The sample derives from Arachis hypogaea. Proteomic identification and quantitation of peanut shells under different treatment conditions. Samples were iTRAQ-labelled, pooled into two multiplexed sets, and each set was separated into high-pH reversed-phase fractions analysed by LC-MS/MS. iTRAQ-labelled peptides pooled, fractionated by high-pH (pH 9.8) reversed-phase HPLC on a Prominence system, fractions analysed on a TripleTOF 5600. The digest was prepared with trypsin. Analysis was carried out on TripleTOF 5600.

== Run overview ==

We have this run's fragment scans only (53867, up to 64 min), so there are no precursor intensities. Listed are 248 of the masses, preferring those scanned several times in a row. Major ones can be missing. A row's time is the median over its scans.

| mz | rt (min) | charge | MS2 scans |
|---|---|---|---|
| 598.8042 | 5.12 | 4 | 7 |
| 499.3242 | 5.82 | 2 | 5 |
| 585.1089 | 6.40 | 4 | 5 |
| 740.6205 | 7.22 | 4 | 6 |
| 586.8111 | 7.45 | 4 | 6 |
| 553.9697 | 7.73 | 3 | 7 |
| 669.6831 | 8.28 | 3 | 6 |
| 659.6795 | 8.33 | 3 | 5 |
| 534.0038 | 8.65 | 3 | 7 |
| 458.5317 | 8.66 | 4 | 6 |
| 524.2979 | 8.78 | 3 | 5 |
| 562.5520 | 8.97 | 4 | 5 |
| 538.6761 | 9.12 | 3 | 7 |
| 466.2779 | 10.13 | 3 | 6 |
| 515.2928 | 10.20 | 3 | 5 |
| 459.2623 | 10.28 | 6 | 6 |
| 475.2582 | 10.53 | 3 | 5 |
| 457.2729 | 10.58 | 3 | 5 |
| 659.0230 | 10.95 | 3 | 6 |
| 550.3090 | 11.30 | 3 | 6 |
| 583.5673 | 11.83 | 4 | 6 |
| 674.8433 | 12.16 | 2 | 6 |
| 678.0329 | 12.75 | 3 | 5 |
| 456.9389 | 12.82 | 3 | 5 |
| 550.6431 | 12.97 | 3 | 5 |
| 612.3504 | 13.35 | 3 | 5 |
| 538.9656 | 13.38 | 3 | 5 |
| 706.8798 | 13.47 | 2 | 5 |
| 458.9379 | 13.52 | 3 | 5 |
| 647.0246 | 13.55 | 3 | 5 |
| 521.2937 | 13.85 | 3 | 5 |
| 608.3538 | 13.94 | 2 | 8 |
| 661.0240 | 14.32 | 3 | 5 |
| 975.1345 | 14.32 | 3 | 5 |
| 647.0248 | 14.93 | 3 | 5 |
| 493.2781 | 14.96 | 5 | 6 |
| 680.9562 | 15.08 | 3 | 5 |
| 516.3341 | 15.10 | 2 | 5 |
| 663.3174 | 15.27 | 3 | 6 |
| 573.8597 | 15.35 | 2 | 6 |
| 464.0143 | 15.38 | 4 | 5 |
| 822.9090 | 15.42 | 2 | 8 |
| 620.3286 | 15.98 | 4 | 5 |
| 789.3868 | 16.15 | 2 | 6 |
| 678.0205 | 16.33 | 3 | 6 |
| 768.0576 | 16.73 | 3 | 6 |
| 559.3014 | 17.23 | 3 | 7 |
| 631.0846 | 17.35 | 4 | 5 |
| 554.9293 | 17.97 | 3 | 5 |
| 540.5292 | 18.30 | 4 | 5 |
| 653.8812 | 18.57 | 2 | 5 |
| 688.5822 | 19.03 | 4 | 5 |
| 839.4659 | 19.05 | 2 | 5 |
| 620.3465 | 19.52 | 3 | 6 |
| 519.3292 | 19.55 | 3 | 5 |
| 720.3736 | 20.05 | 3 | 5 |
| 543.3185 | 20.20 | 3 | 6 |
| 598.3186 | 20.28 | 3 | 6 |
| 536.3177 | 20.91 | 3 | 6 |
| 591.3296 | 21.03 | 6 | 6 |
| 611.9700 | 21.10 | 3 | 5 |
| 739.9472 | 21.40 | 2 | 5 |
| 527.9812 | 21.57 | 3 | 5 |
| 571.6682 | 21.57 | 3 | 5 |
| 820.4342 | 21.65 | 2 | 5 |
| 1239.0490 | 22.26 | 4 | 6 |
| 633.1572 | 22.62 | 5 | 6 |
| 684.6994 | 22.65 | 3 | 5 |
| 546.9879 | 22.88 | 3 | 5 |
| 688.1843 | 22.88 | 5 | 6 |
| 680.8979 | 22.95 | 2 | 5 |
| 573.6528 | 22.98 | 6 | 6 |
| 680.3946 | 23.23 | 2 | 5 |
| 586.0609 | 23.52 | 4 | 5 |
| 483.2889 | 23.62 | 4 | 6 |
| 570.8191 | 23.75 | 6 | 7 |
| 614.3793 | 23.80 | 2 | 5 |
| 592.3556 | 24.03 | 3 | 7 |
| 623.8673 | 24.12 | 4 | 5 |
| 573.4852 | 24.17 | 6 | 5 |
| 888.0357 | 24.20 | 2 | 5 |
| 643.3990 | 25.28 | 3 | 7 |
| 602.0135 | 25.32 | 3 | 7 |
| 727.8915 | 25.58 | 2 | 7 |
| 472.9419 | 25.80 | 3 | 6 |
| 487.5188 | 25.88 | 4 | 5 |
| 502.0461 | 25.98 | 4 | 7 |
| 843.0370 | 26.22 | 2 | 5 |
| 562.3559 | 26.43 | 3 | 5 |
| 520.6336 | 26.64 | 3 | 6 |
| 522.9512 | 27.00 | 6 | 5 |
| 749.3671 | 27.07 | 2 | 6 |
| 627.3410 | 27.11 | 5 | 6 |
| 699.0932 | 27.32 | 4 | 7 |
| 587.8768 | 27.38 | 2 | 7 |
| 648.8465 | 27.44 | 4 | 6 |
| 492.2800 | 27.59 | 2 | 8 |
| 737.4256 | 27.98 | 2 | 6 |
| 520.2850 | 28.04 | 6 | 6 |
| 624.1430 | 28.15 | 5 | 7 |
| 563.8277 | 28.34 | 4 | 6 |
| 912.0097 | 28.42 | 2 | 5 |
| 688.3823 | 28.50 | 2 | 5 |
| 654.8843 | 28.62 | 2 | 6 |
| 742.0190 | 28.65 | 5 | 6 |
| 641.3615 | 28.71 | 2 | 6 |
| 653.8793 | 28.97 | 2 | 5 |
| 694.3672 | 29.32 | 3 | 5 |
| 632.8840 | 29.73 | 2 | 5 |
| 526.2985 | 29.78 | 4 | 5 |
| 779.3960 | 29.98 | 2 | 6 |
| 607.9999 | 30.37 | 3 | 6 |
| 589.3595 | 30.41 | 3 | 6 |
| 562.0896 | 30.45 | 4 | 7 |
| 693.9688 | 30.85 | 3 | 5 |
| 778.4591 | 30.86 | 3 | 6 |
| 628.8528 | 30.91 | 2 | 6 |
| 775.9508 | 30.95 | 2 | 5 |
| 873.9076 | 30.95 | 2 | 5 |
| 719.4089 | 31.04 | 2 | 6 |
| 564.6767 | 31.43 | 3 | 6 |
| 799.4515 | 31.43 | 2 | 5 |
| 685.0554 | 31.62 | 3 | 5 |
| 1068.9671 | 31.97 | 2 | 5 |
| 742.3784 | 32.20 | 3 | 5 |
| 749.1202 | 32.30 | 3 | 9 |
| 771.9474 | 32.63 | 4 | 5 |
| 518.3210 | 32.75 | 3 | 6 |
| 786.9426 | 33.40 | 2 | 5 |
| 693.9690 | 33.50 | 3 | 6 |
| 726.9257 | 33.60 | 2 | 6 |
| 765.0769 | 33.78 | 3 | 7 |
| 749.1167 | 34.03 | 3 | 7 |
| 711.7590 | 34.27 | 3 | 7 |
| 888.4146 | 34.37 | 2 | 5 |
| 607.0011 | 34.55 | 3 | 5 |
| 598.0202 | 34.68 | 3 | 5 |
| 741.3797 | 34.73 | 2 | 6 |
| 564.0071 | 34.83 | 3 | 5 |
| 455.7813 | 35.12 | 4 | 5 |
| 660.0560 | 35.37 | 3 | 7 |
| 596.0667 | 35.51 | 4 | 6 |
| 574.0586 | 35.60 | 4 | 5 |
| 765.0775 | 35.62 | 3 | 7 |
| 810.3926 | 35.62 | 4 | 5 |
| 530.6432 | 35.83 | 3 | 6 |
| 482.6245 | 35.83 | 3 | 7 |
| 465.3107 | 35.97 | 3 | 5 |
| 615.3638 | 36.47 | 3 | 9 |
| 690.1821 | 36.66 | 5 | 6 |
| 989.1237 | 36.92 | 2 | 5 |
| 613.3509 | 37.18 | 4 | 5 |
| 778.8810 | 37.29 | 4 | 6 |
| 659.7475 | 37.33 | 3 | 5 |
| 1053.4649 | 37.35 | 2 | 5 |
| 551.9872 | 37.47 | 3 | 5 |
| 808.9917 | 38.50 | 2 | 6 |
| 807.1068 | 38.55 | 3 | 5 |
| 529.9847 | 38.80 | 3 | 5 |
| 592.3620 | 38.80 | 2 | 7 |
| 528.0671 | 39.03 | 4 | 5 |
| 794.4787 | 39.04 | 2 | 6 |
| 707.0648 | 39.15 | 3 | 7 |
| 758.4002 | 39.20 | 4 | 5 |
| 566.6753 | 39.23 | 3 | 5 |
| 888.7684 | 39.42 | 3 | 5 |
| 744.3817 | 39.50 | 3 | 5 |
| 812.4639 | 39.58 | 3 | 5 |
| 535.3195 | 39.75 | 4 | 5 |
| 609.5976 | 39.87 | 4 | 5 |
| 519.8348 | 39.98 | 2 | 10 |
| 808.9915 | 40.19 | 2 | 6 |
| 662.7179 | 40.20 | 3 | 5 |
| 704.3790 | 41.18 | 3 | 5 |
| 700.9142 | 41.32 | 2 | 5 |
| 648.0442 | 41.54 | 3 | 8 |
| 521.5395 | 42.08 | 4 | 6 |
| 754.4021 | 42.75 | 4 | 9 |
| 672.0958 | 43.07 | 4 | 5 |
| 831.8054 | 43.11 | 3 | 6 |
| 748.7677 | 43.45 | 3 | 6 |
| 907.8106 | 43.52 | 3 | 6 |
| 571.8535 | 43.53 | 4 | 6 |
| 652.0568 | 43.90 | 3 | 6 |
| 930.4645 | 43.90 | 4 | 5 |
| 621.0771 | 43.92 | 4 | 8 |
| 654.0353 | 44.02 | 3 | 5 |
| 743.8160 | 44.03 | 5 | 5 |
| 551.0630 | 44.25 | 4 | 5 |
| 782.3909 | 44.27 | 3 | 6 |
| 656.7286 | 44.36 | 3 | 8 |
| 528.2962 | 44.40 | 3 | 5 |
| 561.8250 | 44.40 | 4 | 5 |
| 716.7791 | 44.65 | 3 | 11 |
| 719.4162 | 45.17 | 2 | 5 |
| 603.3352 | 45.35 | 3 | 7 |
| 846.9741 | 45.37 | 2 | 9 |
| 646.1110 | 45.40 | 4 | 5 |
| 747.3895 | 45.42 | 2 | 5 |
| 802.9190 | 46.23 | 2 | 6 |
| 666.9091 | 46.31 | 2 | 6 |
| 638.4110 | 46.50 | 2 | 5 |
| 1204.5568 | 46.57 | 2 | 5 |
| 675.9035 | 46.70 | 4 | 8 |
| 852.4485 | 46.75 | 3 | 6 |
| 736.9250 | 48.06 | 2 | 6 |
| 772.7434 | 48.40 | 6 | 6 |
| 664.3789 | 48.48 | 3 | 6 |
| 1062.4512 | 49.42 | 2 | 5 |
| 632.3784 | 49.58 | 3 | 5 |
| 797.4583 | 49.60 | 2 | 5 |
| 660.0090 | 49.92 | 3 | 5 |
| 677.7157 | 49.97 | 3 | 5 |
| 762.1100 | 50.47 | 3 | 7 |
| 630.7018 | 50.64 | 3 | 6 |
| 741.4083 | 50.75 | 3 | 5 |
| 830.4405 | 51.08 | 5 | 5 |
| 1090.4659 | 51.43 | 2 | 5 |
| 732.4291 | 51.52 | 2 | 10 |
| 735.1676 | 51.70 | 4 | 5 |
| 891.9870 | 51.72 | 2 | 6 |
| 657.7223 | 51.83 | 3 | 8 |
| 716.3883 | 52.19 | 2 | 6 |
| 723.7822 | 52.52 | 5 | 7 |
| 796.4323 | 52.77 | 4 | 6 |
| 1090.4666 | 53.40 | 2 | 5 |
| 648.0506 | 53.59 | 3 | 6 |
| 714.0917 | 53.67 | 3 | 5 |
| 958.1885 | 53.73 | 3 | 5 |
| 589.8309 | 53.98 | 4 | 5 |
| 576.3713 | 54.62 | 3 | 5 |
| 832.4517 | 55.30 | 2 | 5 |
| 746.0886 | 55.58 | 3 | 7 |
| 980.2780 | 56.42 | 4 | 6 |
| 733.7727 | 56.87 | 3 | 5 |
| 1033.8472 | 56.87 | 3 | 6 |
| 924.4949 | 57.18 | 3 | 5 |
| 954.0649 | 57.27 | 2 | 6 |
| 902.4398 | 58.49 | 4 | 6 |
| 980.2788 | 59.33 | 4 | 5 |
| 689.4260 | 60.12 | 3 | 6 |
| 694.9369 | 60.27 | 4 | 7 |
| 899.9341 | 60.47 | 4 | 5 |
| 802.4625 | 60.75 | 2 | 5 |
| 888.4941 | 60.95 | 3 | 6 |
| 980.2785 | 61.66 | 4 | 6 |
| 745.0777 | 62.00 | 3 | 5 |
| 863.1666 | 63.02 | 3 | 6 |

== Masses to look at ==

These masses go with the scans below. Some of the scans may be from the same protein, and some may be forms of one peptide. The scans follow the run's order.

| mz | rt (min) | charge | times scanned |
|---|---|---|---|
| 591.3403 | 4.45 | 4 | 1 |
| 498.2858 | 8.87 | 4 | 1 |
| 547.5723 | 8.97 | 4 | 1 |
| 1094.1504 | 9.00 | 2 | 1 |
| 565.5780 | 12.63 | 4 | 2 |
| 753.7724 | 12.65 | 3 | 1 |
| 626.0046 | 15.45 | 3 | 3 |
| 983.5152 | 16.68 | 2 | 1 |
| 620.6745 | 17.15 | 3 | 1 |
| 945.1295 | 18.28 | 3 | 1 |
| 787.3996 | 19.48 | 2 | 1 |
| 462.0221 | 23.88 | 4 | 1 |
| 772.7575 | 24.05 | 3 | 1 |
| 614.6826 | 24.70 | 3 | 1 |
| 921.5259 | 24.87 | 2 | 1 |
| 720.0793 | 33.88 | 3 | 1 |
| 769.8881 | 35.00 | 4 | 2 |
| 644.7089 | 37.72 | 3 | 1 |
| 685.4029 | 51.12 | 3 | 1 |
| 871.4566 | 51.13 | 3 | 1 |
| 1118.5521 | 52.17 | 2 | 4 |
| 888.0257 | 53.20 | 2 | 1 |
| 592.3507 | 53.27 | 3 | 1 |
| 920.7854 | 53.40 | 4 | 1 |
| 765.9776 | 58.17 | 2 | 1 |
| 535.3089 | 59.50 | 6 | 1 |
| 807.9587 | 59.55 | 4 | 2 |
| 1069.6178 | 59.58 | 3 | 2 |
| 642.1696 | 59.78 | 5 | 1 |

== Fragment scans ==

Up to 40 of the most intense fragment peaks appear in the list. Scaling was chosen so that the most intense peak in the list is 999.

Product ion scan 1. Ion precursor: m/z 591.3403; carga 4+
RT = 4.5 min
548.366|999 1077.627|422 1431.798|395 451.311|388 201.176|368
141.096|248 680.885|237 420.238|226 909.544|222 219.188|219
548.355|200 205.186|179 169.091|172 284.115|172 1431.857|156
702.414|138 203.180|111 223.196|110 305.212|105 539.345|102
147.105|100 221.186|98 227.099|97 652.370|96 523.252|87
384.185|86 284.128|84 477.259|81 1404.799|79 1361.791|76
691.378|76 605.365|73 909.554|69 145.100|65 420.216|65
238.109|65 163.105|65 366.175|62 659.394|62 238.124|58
Labelled peaks:
- whole tag, 305.212
- int. PASQ, 384.185
- b1, 420.238
- y1, 451.311
- b2, 477.259
- y2, 548.366
- b7++, 652.370
- y3-NH3, 659.394
- b8++, 680.885
- b3, 909.554
- b5, 1077.627
- b9, 1431.798
Plausible peptides:
#1 (itraq8)-DGK(itraq8)PAPEGAPASQPK(itraq8) 99%
Source protein: Clathrin light chain (Ahy_B03g063241, A0A444ZWU3)

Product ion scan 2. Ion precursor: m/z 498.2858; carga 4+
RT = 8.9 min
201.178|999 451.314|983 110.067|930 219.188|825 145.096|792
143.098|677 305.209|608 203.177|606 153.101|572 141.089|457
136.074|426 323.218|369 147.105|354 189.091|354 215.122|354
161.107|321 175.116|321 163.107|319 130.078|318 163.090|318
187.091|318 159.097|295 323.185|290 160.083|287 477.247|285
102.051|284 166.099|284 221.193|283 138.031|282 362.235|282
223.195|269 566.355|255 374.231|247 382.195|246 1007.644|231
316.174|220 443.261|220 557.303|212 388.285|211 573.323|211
Labelled peaks: none
Plausible peptides: unknown

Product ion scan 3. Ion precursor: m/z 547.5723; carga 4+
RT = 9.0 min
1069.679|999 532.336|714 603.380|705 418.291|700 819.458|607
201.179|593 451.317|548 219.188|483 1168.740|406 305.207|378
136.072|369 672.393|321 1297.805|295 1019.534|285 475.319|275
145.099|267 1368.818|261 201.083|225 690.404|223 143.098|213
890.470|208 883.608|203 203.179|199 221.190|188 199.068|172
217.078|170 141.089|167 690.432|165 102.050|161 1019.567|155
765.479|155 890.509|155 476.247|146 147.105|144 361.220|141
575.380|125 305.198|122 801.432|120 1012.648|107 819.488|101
Labelled peaks:
- b1, 418.291
- y1, 451.317
- b2, 475.319
- b3, 532.336
- a4, 575.380
- b4, 603.380
- b5-H2O, 672.393
- b5, 690.404
- b6-H2O, 801.432
- b6, 819.458
- y2, 883.608
- y3, 1012.648
- b8, 1019.534
- y4, 1069.679
- y5, 1168.740
- y6, 1297.805
- y7, 1368.818
Plausible peptides:
#1 (itraq8)-IGGASEAEVGEK(itraq8)K(itraq8) 99%
Source protein: Chaperonin CPN60-2 (Ahy_B09g098393, A0A444XRR8)

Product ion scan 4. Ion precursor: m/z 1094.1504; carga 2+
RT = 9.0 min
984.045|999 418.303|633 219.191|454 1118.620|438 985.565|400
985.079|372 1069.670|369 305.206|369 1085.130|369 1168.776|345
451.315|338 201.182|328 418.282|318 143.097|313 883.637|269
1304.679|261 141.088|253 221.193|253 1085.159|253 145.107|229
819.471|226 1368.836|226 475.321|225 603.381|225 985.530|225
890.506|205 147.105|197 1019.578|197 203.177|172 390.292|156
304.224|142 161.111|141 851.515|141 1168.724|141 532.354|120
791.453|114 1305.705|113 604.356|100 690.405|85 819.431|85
The same neutral mass as scan 3, in a different charge state and at about the same time. Shared peaks include that scan's b2, b4, b5, y1, y4 and y7.
Labelled peaks:
- b1, 418.303
- y1, 451.315
- b2, 475.321
- b4, 603.381
- b5, 690.405
- y10-H2O++, 819.471
- y2, 883.637
- b7, 890.506
- y4, 1069.670
- prec-H2O++, 1085.130
- b9, 1118.620
- y5, 1168.776
- b11, 1304.679
- y7, 1368.836
Plausible peptides:
#1 (itraq8)-IGGASEAEVGEK(itraq8)K(itraq8) 99%
Source protein: Chaperonin CPN60-2 (Ahy_B09g098393, A0A444XRR8)

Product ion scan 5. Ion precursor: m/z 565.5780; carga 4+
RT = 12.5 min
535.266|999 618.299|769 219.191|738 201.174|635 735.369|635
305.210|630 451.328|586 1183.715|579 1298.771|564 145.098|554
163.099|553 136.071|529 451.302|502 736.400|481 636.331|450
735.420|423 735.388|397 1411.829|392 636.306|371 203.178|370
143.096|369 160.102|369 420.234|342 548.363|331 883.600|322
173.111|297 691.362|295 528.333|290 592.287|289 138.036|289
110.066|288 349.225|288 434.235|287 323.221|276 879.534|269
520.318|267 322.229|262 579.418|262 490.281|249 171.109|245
Labelled peaks:
- whole tag, 305.210
- b1, 420.234
- y4++, 528.333
- b2, 535.266
- b3-H2O, 618.299
- b3, 636.306
- b4, 735.388
- y2, 883.600
- y6, 1183.715
- y7, 1298.771
- y8, 1411.829
Plausible peptides:
#1 (itraq8)-DDTVILDGAGDK(itraq8)K(itraq8) 99%
Source protein: Chaperonin CPN60-2 (Ahy_B09g098393, A0A444XRR8)

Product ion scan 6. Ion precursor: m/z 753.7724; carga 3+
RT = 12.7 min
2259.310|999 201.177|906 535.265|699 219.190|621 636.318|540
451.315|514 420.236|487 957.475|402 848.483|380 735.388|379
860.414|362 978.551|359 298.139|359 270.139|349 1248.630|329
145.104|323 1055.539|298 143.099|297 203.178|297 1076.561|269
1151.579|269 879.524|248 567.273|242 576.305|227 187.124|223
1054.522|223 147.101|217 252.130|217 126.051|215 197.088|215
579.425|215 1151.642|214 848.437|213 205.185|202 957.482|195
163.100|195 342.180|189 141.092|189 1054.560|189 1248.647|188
Same neutral mass as scan 5, in a different charge state and at about the same time. Recurring here: scan 5's b1, b2, b3 and b4.
Labelled peaks:
- b1, 420.236
- y1, 451.315
- b2, 535.265
- b3, 636.318
- b4, 735.388
- b5, 848.483
- b7, 1076.561
Plausible peptides:
#1 (itraq8)-DDTVILDGAGDK(itraq8)K(itraq8) 99%
Source protein: Chaperonin CPN60-2 (Ahy_B09g098393, A0A444XRR8)

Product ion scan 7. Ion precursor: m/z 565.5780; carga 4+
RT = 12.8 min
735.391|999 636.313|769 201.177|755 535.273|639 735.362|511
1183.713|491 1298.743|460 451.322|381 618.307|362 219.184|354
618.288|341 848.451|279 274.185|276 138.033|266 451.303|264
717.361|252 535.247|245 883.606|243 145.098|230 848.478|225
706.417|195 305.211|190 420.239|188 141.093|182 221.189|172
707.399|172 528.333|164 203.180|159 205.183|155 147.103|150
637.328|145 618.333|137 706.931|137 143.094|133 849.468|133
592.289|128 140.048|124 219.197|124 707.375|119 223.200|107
Same precursor as scan 5 and at about the same time. Shared peaks include scan 5's b1, b2, b3, b4, y2, y4++, y6 and y7.
Labelled peaks:
- whole tag, 305.211
- b1, 420.239
- y1, 451.322
- y4++, 528.333
- b2, 535.273
- b3-H2O, 618.307
- b3, 636.313
- y8++, 706.417
- b4-H2O, 717.361
- b4, 735.391
- b5, 848.478
- y2, 883.606
- y6, 1183.713
- y7, 1298.743
Plausible peptides:
#1 (itraq8)-DDTVILDGAGDK(itraq8)K(itraq8) 99%
Source protein: Chaperonin CPN60-2 (Ahy_B09g098393, A0A444XRR8)

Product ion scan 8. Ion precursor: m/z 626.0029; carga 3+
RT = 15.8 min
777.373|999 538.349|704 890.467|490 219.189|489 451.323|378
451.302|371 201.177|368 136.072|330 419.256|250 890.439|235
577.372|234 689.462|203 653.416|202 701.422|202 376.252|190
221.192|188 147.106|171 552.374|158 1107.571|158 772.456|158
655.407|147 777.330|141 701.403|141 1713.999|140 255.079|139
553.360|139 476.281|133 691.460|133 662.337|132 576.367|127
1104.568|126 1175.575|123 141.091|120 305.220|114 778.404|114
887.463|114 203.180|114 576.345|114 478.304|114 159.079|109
Labelled peaks:
- b1, 419.256
- y1, 451.323
- b2, 476.281
- y2, 538.349
- b4, 662.337
- y3, 701.422
- y4, 772.456
- b5, 777.373
- y5, 887.463
- b6, 890.439
- b8, 1104.568
- b9, 1175.575
Plausible peptides:
#1 (itraq8)-NGGEDLVDAYSK(itraq8) 99%
Source protein: Putative serine protease (DS421_19g670170, A0A6B9VEQ8)

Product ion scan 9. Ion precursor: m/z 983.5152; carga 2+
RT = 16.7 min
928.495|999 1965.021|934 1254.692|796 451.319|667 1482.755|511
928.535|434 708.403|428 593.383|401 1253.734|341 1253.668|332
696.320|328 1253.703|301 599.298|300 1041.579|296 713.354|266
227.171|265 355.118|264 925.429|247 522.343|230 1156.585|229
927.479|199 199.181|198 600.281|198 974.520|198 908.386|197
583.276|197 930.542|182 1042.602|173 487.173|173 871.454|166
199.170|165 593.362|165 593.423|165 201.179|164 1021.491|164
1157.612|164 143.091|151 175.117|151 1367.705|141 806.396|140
Labelled peaks:
- a2, 199.181
- b2, 227.171
- y1, 451.319
- int. EQDN, 487.173
- y3, 593.383
- b5, 599.298
- b6-NH3, 696.320
- b6, 713.354
- b8-NH3, 908.386
- b8, 925.429
- y6, 928.495
- prec-H2O++, 974.520
- b9-NH3, 1021.491
- y7, 1041.579
- y9, 1253.668
- y10, 1367.705
- y11, 1482.755
Plausible peptides:
#1 LLEQDNPDLGYDAAK(itraq8) 99%
Source protein: Chaperonin CPN60-2 (Ahy_B09g098393, A0A444XRR8)

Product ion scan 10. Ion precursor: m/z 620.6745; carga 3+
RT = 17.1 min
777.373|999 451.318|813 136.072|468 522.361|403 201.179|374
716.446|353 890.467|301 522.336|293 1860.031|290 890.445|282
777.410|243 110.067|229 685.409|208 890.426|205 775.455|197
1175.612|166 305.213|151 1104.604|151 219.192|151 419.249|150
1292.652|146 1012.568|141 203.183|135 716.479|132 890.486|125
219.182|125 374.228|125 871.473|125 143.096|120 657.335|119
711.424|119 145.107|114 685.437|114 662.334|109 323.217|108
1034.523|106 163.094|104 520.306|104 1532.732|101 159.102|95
Labelled peaks:
- Imm-Y, 136.072
- b1, 419.249
- y1, 451.318
- y2, 522.361
- b4, 662.334
- y3, 685.409
- b5, 777.373
- y5, 871.473
- b6, 890.445
Plausible peptides:
#1 (itraq8)-NGGEDLVDAYAK(itraq8) 99%
Source protein: a variant or close relative of Putative serine protease (DS421_19g670170, A0A6B9VEQ8)

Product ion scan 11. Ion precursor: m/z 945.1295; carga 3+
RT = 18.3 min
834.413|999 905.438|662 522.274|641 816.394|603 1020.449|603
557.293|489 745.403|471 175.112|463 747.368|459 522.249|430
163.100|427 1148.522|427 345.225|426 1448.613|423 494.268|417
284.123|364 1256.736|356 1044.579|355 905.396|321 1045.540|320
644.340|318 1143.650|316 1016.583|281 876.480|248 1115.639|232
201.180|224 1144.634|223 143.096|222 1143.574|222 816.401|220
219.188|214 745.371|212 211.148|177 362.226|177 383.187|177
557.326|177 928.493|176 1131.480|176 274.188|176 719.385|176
Labelled peaks:
- y2, 274.188
- int. PDA, 284.123
- y3, 345.225
- a2, 494.268
- b2, 522.274
- y6, 644.340
- a4, 719.385
- y7, 745.371
- b4, 747.368
- b5-H2O, 816.401
- b5, 834.413
- y9, 1020.449
- y10-NH3, 1131.480
- y10, 1148.522
- y13, 1448.613
Plausible peptides:
#1 (itraq8)-GC(cam)PQSPLVIEGNEQN(deam)C(cam)TSPDAVR 90%
Source protein: Putative serine protease (DS421_19g670170, A0A6B9VEQ8)

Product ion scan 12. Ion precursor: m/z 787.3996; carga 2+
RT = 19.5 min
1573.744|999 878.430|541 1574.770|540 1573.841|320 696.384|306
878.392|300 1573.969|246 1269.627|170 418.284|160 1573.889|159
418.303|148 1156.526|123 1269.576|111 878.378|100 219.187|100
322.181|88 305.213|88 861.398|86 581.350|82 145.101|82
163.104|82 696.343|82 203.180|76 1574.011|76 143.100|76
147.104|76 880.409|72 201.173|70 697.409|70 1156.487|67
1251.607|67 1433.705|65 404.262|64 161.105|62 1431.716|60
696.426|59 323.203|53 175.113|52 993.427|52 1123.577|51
Labelled peaks:
- whole tag, 305.213
- y2, 322.181
- b1, 418.303
- b2, 581.350
- b3, 696.384
- y7, 878.392
- y8, 993.427
- b7, 1123.577
- y9, 1156.487
Plausible peptides:
#1 (itraq8)-LYDPSNEEFR 99%
Source protein: Glycerol-3-phosphate acyltransferase RAM2 (Ahy_B09g098433, A0A444XR76)

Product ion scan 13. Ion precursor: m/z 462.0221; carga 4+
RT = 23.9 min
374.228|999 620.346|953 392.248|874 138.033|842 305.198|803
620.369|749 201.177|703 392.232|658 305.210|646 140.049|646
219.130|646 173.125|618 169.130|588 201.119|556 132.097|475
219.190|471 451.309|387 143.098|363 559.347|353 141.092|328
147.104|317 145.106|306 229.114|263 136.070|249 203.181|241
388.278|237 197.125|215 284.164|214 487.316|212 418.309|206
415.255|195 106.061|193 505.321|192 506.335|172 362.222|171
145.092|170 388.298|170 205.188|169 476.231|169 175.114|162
Labelled peaks: none
Plausible peptides: no peptide assigned

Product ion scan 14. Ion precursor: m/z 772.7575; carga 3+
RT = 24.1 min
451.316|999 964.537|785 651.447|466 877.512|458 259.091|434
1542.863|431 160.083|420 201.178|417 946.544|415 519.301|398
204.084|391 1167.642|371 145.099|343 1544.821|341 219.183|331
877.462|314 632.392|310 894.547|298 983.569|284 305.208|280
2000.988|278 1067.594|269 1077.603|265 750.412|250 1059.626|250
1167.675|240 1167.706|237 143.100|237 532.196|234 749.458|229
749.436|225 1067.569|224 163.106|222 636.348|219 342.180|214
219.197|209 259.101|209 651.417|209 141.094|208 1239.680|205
Labelled peaks:
- y1, 451.316
- b3, 636.348
- y3, 651.447
- b4, 749.436
- b6, 964.537
- b7, 1077.603
Plausible peptides:
#1 (itraq8)-ETTLQSISEENESLK(itraq8) 90%
Source protein: Interactor of constitutive active ROPs 3 (Ahy_A03g016829, A0A445E4N7)

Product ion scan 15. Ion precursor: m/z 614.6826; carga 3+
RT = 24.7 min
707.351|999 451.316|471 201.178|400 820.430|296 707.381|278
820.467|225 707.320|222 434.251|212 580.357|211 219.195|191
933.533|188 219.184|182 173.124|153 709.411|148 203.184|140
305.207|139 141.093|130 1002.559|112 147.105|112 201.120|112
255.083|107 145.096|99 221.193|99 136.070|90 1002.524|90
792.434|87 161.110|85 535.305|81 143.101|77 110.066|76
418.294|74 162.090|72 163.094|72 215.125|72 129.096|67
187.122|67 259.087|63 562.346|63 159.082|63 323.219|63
Labelled peaks:
- b1, 434.251
- y1, 451.316
- b2, 535.305
- y2-H2O, 562.346
- y2, 580.357
- b4, 707.351
- y3, 709.411
- a5, 792.434
- b5, 820.430
- b6, 933.533
- b7-H2O, 1002.524
Plausible peptides:
#1 (itraq8)-ETGDILSLEEK(itraq8) 99%
Source protein: ATP-grasp domain-containing protein (Ahy_B04g071272, A0A444ZKC8)

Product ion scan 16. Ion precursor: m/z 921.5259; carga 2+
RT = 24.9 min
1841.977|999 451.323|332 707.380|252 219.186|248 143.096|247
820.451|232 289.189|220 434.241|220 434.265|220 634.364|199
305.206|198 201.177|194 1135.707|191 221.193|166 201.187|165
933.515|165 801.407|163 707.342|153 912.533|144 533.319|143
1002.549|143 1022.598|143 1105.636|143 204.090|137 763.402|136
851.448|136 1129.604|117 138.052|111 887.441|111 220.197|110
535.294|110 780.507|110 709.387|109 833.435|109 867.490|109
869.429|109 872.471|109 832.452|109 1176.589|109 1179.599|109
The same neutral mass as scan 15, in a different charge state and at about the same time. Shared peaks include that scan's b2, b4, b6 and y1.
Labelled peaks:
- y1, 451.323
- b2, 535.294
- b4, 707.342
- b5, 820.451
- b6, 933.515
- b7-H2O, 1002.549
- y6, 1022.598
- y7, 1135.707
Plausible peptides:
#1 (itraq8)-ETGDILSLEEK(itraq8) 98%
Source protein: ATP-grasp domain-containing protein (Ahy_B04g071272, A0A444ZKC8)

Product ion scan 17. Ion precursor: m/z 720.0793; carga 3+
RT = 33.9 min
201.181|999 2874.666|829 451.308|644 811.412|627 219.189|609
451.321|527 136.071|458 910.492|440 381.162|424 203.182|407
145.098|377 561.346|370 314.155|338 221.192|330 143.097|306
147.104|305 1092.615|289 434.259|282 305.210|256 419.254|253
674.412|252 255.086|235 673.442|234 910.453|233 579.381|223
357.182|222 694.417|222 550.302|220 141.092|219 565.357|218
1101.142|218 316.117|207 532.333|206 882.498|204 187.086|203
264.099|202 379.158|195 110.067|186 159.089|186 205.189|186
Labelled peaks:
- int. QEV, 357.182
- b1, 419.254
- y1, 451.321
- b2, 550.302
- y2, 579.381
- y9++, 674.412
- y10-NH3++, 694.417
- b5, 811.412
- b6, 910.492
Plausible peptides:
#1 (itraq8)-NMFGGVVTLQEVQK(itraq8) 90%
Source protein: Pectin acetylesterase (Ahy_A06g027221, A0A445CMZ4)

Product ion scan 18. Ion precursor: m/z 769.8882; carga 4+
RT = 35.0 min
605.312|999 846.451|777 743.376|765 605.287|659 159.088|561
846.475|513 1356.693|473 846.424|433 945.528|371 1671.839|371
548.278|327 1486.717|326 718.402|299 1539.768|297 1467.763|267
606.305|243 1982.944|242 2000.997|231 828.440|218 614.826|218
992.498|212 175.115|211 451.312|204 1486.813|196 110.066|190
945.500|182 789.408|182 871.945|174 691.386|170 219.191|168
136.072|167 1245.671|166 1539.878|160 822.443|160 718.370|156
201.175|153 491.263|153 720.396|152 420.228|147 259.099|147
Labelled peaks:
- y4, 491.263
- y5, 548.278
- y6, 605.312
- b9++, 614.826
- b4, 691.386
- b11++, 743.376
- y8, 789.408
- b5, 828.440
- y9, 846.451
- b13++, 871.945
- y10, 945.500
- b10, 1356.693
- b11-H2O, 1467.763
- b12, 1671.839
- b17-H2O, 1982.944
- b17, 2000.997
Plausible peptides:
#1 (itraq8)-DAVTHLTDAQEWAGGGSMVGALGGSTQR 99%
Source protein: phosphoglycolate phosphatase (Ahy_B04g073612, A0A444ZQV2)

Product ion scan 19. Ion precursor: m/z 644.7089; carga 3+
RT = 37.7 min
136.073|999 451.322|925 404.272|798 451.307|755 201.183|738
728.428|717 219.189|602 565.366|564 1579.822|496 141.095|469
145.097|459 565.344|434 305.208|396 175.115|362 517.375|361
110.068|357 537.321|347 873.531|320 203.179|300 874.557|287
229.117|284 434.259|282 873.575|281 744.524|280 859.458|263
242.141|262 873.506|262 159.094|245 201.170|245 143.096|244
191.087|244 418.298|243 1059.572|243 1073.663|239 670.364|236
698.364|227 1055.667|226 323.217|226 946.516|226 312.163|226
Labelled peaks:
- y1, 451.322
- b2, 517.375
- y2, 565.366
- y3, 728.428
- y4, 859.458
- b5, 873.531
- y5, 946.516
- b7-H2O, 1055.667
- y6, 1059.572
- b7, 1073.663
Plausible peptides:
#1 (itraq8)-VLQVELSMYNK(itraq8) 98%
Source protein: RRM domain-containing protein (Ahy_A08g038465, A0A445BTI0)

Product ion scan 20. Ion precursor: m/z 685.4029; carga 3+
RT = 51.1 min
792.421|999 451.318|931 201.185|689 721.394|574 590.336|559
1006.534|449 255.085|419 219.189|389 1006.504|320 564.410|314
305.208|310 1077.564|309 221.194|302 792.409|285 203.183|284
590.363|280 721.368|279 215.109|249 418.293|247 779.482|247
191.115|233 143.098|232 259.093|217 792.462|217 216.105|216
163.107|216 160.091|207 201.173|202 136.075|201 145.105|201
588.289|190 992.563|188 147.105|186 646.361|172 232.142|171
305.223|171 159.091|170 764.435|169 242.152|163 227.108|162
Labelled peaks:
- y1, 451.318
- y2, 564.410
- b3, 590.336
- b4, 721.394
- y4, 779.482
- b5, 792.421
- b7, 1006.504
- b8, 1077.564
Plausible peptides:
#1 (itraq8)-GIN(deam)MAVDAVVTNLK(itraq8) 95%
Source protein: Chaperonin CPN60-2 (Ahy_B09g098393, A0A444XRR8)

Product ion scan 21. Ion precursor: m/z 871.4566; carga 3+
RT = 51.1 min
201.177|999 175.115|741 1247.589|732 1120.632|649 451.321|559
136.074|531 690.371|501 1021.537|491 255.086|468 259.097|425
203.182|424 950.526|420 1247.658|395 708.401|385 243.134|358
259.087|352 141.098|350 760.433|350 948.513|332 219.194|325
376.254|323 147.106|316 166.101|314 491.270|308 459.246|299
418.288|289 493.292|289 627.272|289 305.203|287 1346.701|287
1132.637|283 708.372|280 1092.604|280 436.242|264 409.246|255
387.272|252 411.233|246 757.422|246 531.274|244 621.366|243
Labelled peaks:
- y3, 387.272
- b2, 493.292
- b4-H2O, 690.371
- b4, 708.372
- y6, 760.433
- b6, 950.526
- b7, 1021.537
- b8, 1120.632
Plausible peptides:
#1 (itraq8)-TSQSLEAVFVNSGNNPFELVR 90%
Source protein: galactinol--sucrose galactosyltransferase (Ahy_B03g068695, A0A445AAQ5)

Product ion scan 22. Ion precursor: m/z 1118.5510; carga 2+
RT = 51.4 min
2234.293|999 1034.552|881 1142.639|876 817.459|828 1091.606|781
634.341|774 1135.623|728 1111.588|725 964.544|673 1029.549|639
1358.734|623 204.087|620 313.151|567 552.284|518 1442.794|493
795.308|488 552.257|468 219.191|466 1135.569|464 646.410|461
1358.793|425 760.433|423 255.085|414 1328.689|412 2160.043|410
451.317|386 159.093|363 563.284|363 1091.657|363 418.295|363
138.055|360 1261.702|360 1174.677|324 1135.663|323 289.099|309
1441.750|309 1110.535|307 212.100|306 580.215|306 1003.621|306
Labelled peaks:
- Imm-W, 159.093
- b1, 418.295
- y5, 580.215
- b3, 646.410
- y7, 795.308
- b6, 1029.549
- b7, 1142.639
- b8, 1328.689
Plausible peptides:
#1 (itraq8)-IVEHMDLWLSQC(cam)QDTG 75%
Source protein: Putative serine protease (DS421_19g670170, A0A6B9VEQ8), if the peptide is right

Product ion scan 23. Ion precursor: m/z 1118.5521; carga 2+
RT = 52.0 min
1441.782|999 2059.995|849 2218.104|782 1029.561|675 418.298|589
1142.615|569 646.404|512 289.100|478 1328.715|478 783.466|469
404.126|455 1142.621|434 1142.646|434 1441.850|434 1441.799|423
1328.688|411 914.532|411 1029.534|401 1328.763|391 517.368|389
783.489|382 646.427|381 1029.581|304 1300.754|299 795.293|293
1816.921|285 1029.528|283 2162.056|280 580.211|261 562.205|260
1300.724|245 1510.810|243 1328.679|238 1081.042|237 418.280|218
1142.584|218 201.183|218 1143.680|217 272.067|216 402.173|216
Labelled peaks:
- int. QC(cam), 289.100
- int. C(cam)QD, 404.126
- b1, 418.298
- b2, 517.368
- y5, 580.211
- b3, 646.404
- b4, 783.466
- y7, 795.293
- b6, 1029.534
- b15++, 1081.042
- b7, 1142.621
- b8, 1328.688
- b9, 1441.782
- b10-H2O, 1510.810
- b12, 1816.921
- b14, 2059.995
Plausible peptides:
#1 (itraq8)-IVEHMDLWLSQC(cam)QDTG 99%
Source protein: Putative serine protease (DS421_19g670170, A0A6B9VEQ8)

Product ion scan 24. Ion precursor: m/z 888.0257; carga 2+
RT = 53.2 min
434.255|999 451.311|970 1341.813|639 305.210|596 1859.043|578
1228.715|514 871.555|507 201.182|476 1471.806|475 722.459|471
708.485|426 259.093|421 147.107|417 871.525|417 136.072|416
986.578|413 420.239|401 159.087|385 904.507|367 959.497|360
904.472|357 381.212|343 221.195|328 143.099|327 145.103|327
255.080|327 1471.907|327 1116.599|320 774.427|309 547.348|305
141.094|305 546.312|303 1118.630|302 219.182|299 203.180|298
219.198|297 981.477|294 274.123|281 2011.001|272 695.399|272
Labelled peaks:
- b2, 547.348
- y6, 708.485
- y7, 871.555
- b5, 904.507
- y8, 986.578
- y10, 1228.715
- y11, 1341.813
Plausible peptides:
#1 (itraq8)-ELLEDYPLLRPL 90%
Source protein: Uncharacterized protein (Ahy_B06g081173, A0A444YKE7)

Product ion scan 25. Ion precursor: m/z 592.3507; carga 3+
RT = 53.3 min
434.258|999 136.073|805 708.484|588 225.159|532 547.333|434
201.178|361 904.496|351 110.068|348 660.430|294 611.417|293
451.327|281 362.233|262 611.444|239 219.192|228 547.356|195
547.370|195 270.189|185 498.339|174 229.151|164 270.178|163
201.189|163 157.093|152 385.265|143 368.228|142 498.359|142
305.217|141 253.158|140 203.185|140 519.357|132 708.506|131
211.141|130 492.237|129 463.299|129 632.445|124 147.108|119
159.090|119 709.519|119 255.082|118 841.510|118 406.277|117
Labelled peaks:
- y2, 229.151
- y3-NH3, 368.228
- b1, 434.258
- y4, 498.339
- b2, 547.333
- y5, 611.417
- b3, 660.430
- y6, 708.484
- b5, 904.496
Plausible peptides:
#1 (itraq8)-ELLEDYPLLRPL 99%
Source protein: Uncharacterized protein (Ahy_B06g081173, A0A444YKE7)

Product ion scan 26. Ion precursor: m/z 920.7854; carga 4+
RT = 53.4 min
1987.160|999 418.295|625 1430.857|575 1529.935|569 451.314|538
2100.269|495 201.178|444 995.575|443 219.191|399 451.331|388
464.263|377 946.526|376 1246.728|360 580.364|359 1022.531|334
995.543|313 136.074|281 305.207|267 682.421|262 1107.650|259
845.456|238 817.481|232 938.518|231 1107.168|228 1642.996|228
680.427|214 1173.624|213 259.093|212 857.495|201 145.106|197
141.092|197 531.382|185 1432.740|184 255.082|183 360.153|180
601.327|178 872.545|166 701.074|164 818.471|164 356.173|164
Labelled peaks:
- int. EE, 259.093
- y1, 451.314
- y2, 580.364
- b7++, 680.427
- b11++, 872.545
- y5, 938.518
- y6, 995.543
- b16++, 1107.168
- b6, 1246.728
- b8, 1430.857
- b9, 1529.935
- b10, 1642.996
- b14, 1987.160
- b15, 2100.269
Plausible peptides:
#1 (itraq8)-K(itraq8)SGLHDLAVLTGGELITEELGMNLEK(itraq8) 99%
Source protein: a variant or close relative of Chaperonin CPN60-2 (Ahy_B09g098393, A0A444XRR8)

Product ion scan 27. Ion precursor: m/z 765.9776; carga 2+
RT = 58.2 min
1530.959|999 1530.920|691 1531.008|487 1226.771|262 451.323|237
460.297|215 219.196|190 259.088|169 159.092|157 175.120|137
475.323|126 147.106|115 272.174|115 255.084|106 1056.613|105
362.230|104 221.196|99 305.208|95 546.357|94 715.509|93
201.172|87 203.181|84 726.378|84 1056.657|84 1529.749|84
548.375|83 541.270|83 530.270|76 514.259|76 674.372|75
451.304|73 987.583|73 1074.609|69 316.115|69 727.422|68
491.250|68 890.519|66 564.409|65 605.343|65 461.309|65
Labelled peaks:
- y1, 175.120
- b1, 362.230
- y4, 460.297
- b2, 475.323
- b3, 546.357
- y10, 1056.657
- prec, 1530.959
Plausible peptides:
#1 (itraq8)-GIAVVVLDALTR 90%
Source protein: HTH TFE/IIEalpha-type domain-containing protein (Ahy_B03g065543, A0A445A226)

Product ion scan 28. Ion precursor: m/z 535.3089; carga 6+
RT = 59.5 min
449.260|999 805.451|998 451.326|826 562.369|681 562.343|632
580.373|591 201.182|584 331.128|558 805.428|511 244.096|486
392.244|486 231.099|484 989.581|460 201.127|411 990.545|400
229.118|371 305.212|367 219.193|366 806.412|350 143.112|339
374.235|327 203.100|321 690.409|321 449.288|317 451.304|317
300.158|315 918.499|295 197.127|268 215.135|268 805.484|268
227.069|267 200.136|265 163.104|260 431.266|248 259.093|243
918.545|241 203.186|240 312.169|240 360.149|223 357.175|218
Labelled peaks:
- whole tag, 305.212
- int. LQD, 357.175
- b1, 392.244
- b2, 449.260
- y1, 451.326
- b3, 562.343
- b4, 690.409
- b5, 805.428
- b6, 918.499
Plausible peptides:
#1 (itraq8)-SGLQDLAVLTGGDLITEELGLNLEK(itraq8) 90%
Source protein: Chaperonin CPN60-2 (Ahy_B09g098393, A0A444XRR8)

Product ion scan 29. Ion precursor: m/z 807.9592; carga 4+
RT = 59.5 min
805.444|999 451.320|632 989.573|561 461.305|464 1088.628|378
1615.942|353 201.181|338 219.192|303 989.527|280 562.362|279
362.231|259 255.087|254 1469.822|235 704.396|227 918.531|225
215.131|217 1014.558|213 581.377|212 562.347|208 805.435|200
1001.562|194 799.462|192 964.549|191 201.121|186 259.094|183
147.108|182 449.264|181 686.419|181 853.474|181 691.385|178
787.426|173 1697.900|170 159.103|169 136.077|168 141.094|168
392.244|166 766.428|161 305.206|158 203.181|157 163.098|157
Labelled peaks:
- b1, 392.244
- b2, 449.264
- y1, 451.320
- b3, 562.347
- b5-H2O, 787.426
- b5, 805.435
- b6, 918.531
- b7, 989.573
- y16++, 1014.558
- b8, 1088.628
Plausible peptides:
#1 (itraq8)-SGLQDLAVLTGGDLITEELGLNLEK(itraq8) plus a sodium ion in place of a proton (+21.982 Da), site not determined 40%
Source protein: Chaperonin CPN60-2 (Ahy_B09g098393, A0A444XRR8), if the peptide is right

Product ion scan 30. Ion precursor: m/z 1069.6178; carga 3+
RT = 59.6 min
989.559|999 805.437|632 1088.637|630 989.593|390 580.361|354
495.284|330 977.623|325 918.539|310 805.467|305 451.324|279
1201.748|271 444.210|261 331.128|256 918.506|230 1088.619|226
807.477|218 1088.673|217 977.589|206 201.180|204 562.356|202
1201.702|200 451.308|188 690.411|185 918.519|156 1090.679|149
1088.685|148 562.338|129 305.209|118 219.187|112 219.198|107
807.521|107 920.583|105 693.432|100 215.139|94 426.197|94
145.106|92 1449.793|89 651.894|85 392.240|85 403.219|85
The same neutral mass as scan 28, at another charge and at about the same time. Recurring here: that scan's b1, b3, b4, b5, b6 and y1.
Labelled peaks:
- int. LT, 215.139
- b1, 392.240
- y1, 451.324
- b3, 562.356
- y2, 580.361
- b4, 690.411
- y3, 693.432
- b5, 805.437
- y4, 807.477
- b6, 918.519
- y5, 920.583
- y6, 977.589
- b7, 989.559
- b8, 1088.619
- y7, 1090.679
- b9, 1201.702
- y10, 1449.793
Plausible peptides:
#1 (itraq8)-SGLQDLAVLTGGDLITEELGLNLEK(itraq8) 99%
Source protein: Chaperonin CPN60-2 (Ahy_B09g098393, A0A444XRR8)

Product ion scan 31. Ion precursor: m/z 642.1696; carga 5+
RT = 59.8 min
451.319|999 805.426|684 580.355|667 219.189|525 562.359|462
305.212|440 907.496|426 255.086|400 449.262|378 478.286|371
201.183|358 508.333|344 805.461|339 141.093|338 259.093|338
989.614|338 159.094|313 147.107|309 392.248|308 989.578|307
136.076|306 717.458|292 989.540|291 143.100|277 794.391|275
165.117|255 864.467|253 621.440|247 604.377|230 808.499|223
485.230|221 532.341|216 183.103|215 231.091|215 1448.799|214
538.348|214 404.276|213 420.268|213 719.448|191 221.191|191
Same neutral mass as scan 28, in a different charge state and at about the same time. The peaks in common include that scan's b1, b2, b5 and y1.
Labelled peaks:
- whole tag, 305.212
- b1, 392.248
- b2, 449.262
- y1, 451.319
- b3, 562.359
- y2, 580.355
- b5, 805.426
- b7, 989.540
Plausible peptides:
#1 (itraq8)-SGLQDLAVLTGGDLITEELGLNLEK(itraq8) 90%
Source protein: Chaperonin CPN60-2 (Ahy_B09g098393, A0A444XRR8)

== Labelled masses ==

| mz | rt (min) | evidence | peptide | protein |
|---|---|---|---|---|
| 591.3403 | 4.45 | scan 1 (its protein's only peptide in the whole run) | (itraq8)-DGK(itraq8)PAPEGAPASQPK(itraq8) | Clathrin light chain (A0A444ZWU3) (rests on one peptide) |
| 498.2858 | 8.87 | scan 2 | unknown | - |
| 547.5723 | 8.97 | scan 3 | (itraq8)-IGGASEAEVGEK(itraq8)K(itraq8) | Chaperonin CPN60-2 (A0A444XRR8) |
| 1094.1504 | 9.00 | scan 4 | (itraq8)-IGGASEAEVGEK(itraq8)K(itraq8) | Chaperonin CPN60-2 (A0A444XRR8) |
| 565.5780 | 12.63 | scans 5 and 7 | (itraq8)-DDTVILDGAGDK(itraq8)K(itraq8) | Chaperonin CPN60-2 (A0A444XRR8) |
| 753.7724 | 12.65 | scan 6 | (itraq8)-DDTVILDGAGDK(itraq8)K(itraq8) | Chaperonin CPN60-2 (A0A444XRR8) |
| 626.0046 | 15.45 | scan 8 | (itraq8)-NGGEDLVDAYSK(itraq8) | Putative serine protease (A0A6B9VEQ8) |
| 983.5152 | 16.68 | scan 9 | LLEQDNPDLGYDAAK(itraq8) | Chaperonin CPN60-2 (A0A444XRR8) |
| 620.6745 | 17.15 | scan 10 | (itraq8)-NGGEDLVDAYAK(itraq8) | a variant or close relative of Putative serine protease (A0A6B9VEQ8) |
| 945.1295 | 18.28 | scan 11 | (itraq8)-GC(cam)PQSPLVIEGNEQN(deam)C(cam)TSPDAVR | Putative serine protease (A0A6B9VEQ8) |
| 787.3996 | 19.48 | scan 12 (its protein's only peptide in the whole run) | (itraq8)-LYDPSNEEFR | Glycerol-3-phosphate acyltransferase RAM2 (A0A444XR76) (rests on one peptide) |
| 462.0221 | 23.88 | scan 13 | unknown | - |
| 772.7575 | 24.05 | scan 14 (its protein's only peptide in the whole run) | (itraq8)-ETTLQSISEENESLK(itraq8) | Interactor of constitutive active ROPs 3 (A0A445E4N7) (rests on one peptide) |
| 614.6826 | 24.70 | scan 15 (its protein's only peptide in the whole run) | (itraq8)-ETGDILSLEEK(itraq8) | ATP-grasp domain-containing protein (A0A444ZKC8) (rests on one peptide) |
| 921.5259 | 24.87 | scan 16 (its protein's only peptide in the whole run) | (itraq8)-ETGDILSLEEK(itraq8) | ATP-grasp domain-containing protein (A0A444ZKC8) (rests on one peptide) |
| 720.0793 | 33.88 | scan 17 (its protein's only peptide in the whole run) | (itraq8)-NMFGGVVTLQEVQK(itraq8) | Pectin acetylesterase (A0A445CMZ4) (rests on one peptide) |
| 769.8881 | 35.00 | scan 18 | (itraq8)-DAVTHLTDAQEWAGGGSMVGALGGSTQR | phosphoglycolate phosphatase (A0A444ZQV2) |
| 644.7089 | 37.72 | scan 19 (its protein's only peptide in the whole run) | (itraq8)-VLQVELSMYNK(itraq8) | RRM domain-containing protein (A0A445BTI0) (rests on one peptide) |
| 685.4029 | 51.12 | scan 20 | (itraq8)-GIN(deam)MAVDAVVTNLK(itraq8) | Chaperonin CPN60-2 (A0A444XRR8) |
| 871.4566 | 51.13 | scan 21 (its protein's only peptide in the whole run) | (itraq8)-TSQSLEAVFVNSGNNPFELVR | galactinol--sucrose galactosyltransferase (A0A445AAQ5) (rests on one peptide) |
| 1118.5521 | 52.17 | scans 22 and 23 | (itraq8)-IVEHMDLWLSQC(cam)QDTG | Putative serine protease (A0A6B9VEQ8) |
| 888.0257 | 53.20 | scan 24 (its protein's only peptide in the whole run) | (itraq8)-ELLEDYPLLRPL | Uncharacterized protein (A0A444YKE7) (rests on one peptide) |
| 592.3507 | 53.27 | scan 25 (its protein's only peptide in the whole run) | (itraq8)-ELLEDYPLLRPL | Uncharacterized protein (A0A444YKE7) (rests on one peptide) |
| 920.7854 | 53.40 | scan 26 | (itraq8)-K(itraq8)SGLHDLAVLTGGELITEELGMNLEK(itraq8) | a variant or close relative of Chaperonin CPN60-2 (A0A444XRR8) |
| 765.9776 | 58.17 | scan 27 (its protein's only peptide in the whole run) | (itraq8)-GIAVVVLDALTR | HTH TFE/IIEalpha-type domain-containing protein (A0A445A226) (rests on one peptide) |
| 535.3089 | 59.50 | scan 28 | (itraq8)-SGLQDLAVLTGGDLITEELGLNLEK(itraq8) | Chaperonin CPN60-2 (A0A444XRR8) |
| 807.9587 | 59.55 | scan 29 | (itraq8)-SGLQDLAVLTGGDLITEELGLNLEK(itraq8) and a sodium ion in place of a proton (+21.982 Da), position not fixed by the fragments (only a guess) | Chaperonin CPN60-2 (A0A444XRR8), if the peptide is right |
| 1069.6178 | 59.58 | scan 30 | (itraq8)-SGLQDLAVLTGGDLITEELGLNLEK(itraq8) | Chaperonin CPN60-2 (A0A444XRR8) |
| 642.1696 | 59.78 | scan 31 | (itraq8)-SGLQDLAVLTGGDLITEELGLNLEK(itraq8) | Chaperonin CPN60-2 (A0A444XRR8) |

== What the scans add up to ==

- Scans 3, 4, 5, 6, 7, 9, 20, 26, 28, 30 and 31: 6 peptides of Chaperonin CPN60-2 (Ahy_B09g098393, A0A444XRR8) or of its close relatives. Scan 29 may belong here too.
- Scans 8, 10, 11 and 23: 4 peptides of Putative serine protease (DS421_19g670170, A0A6B9VEQ8) or of its close relatives. Scan 22 may belong here too.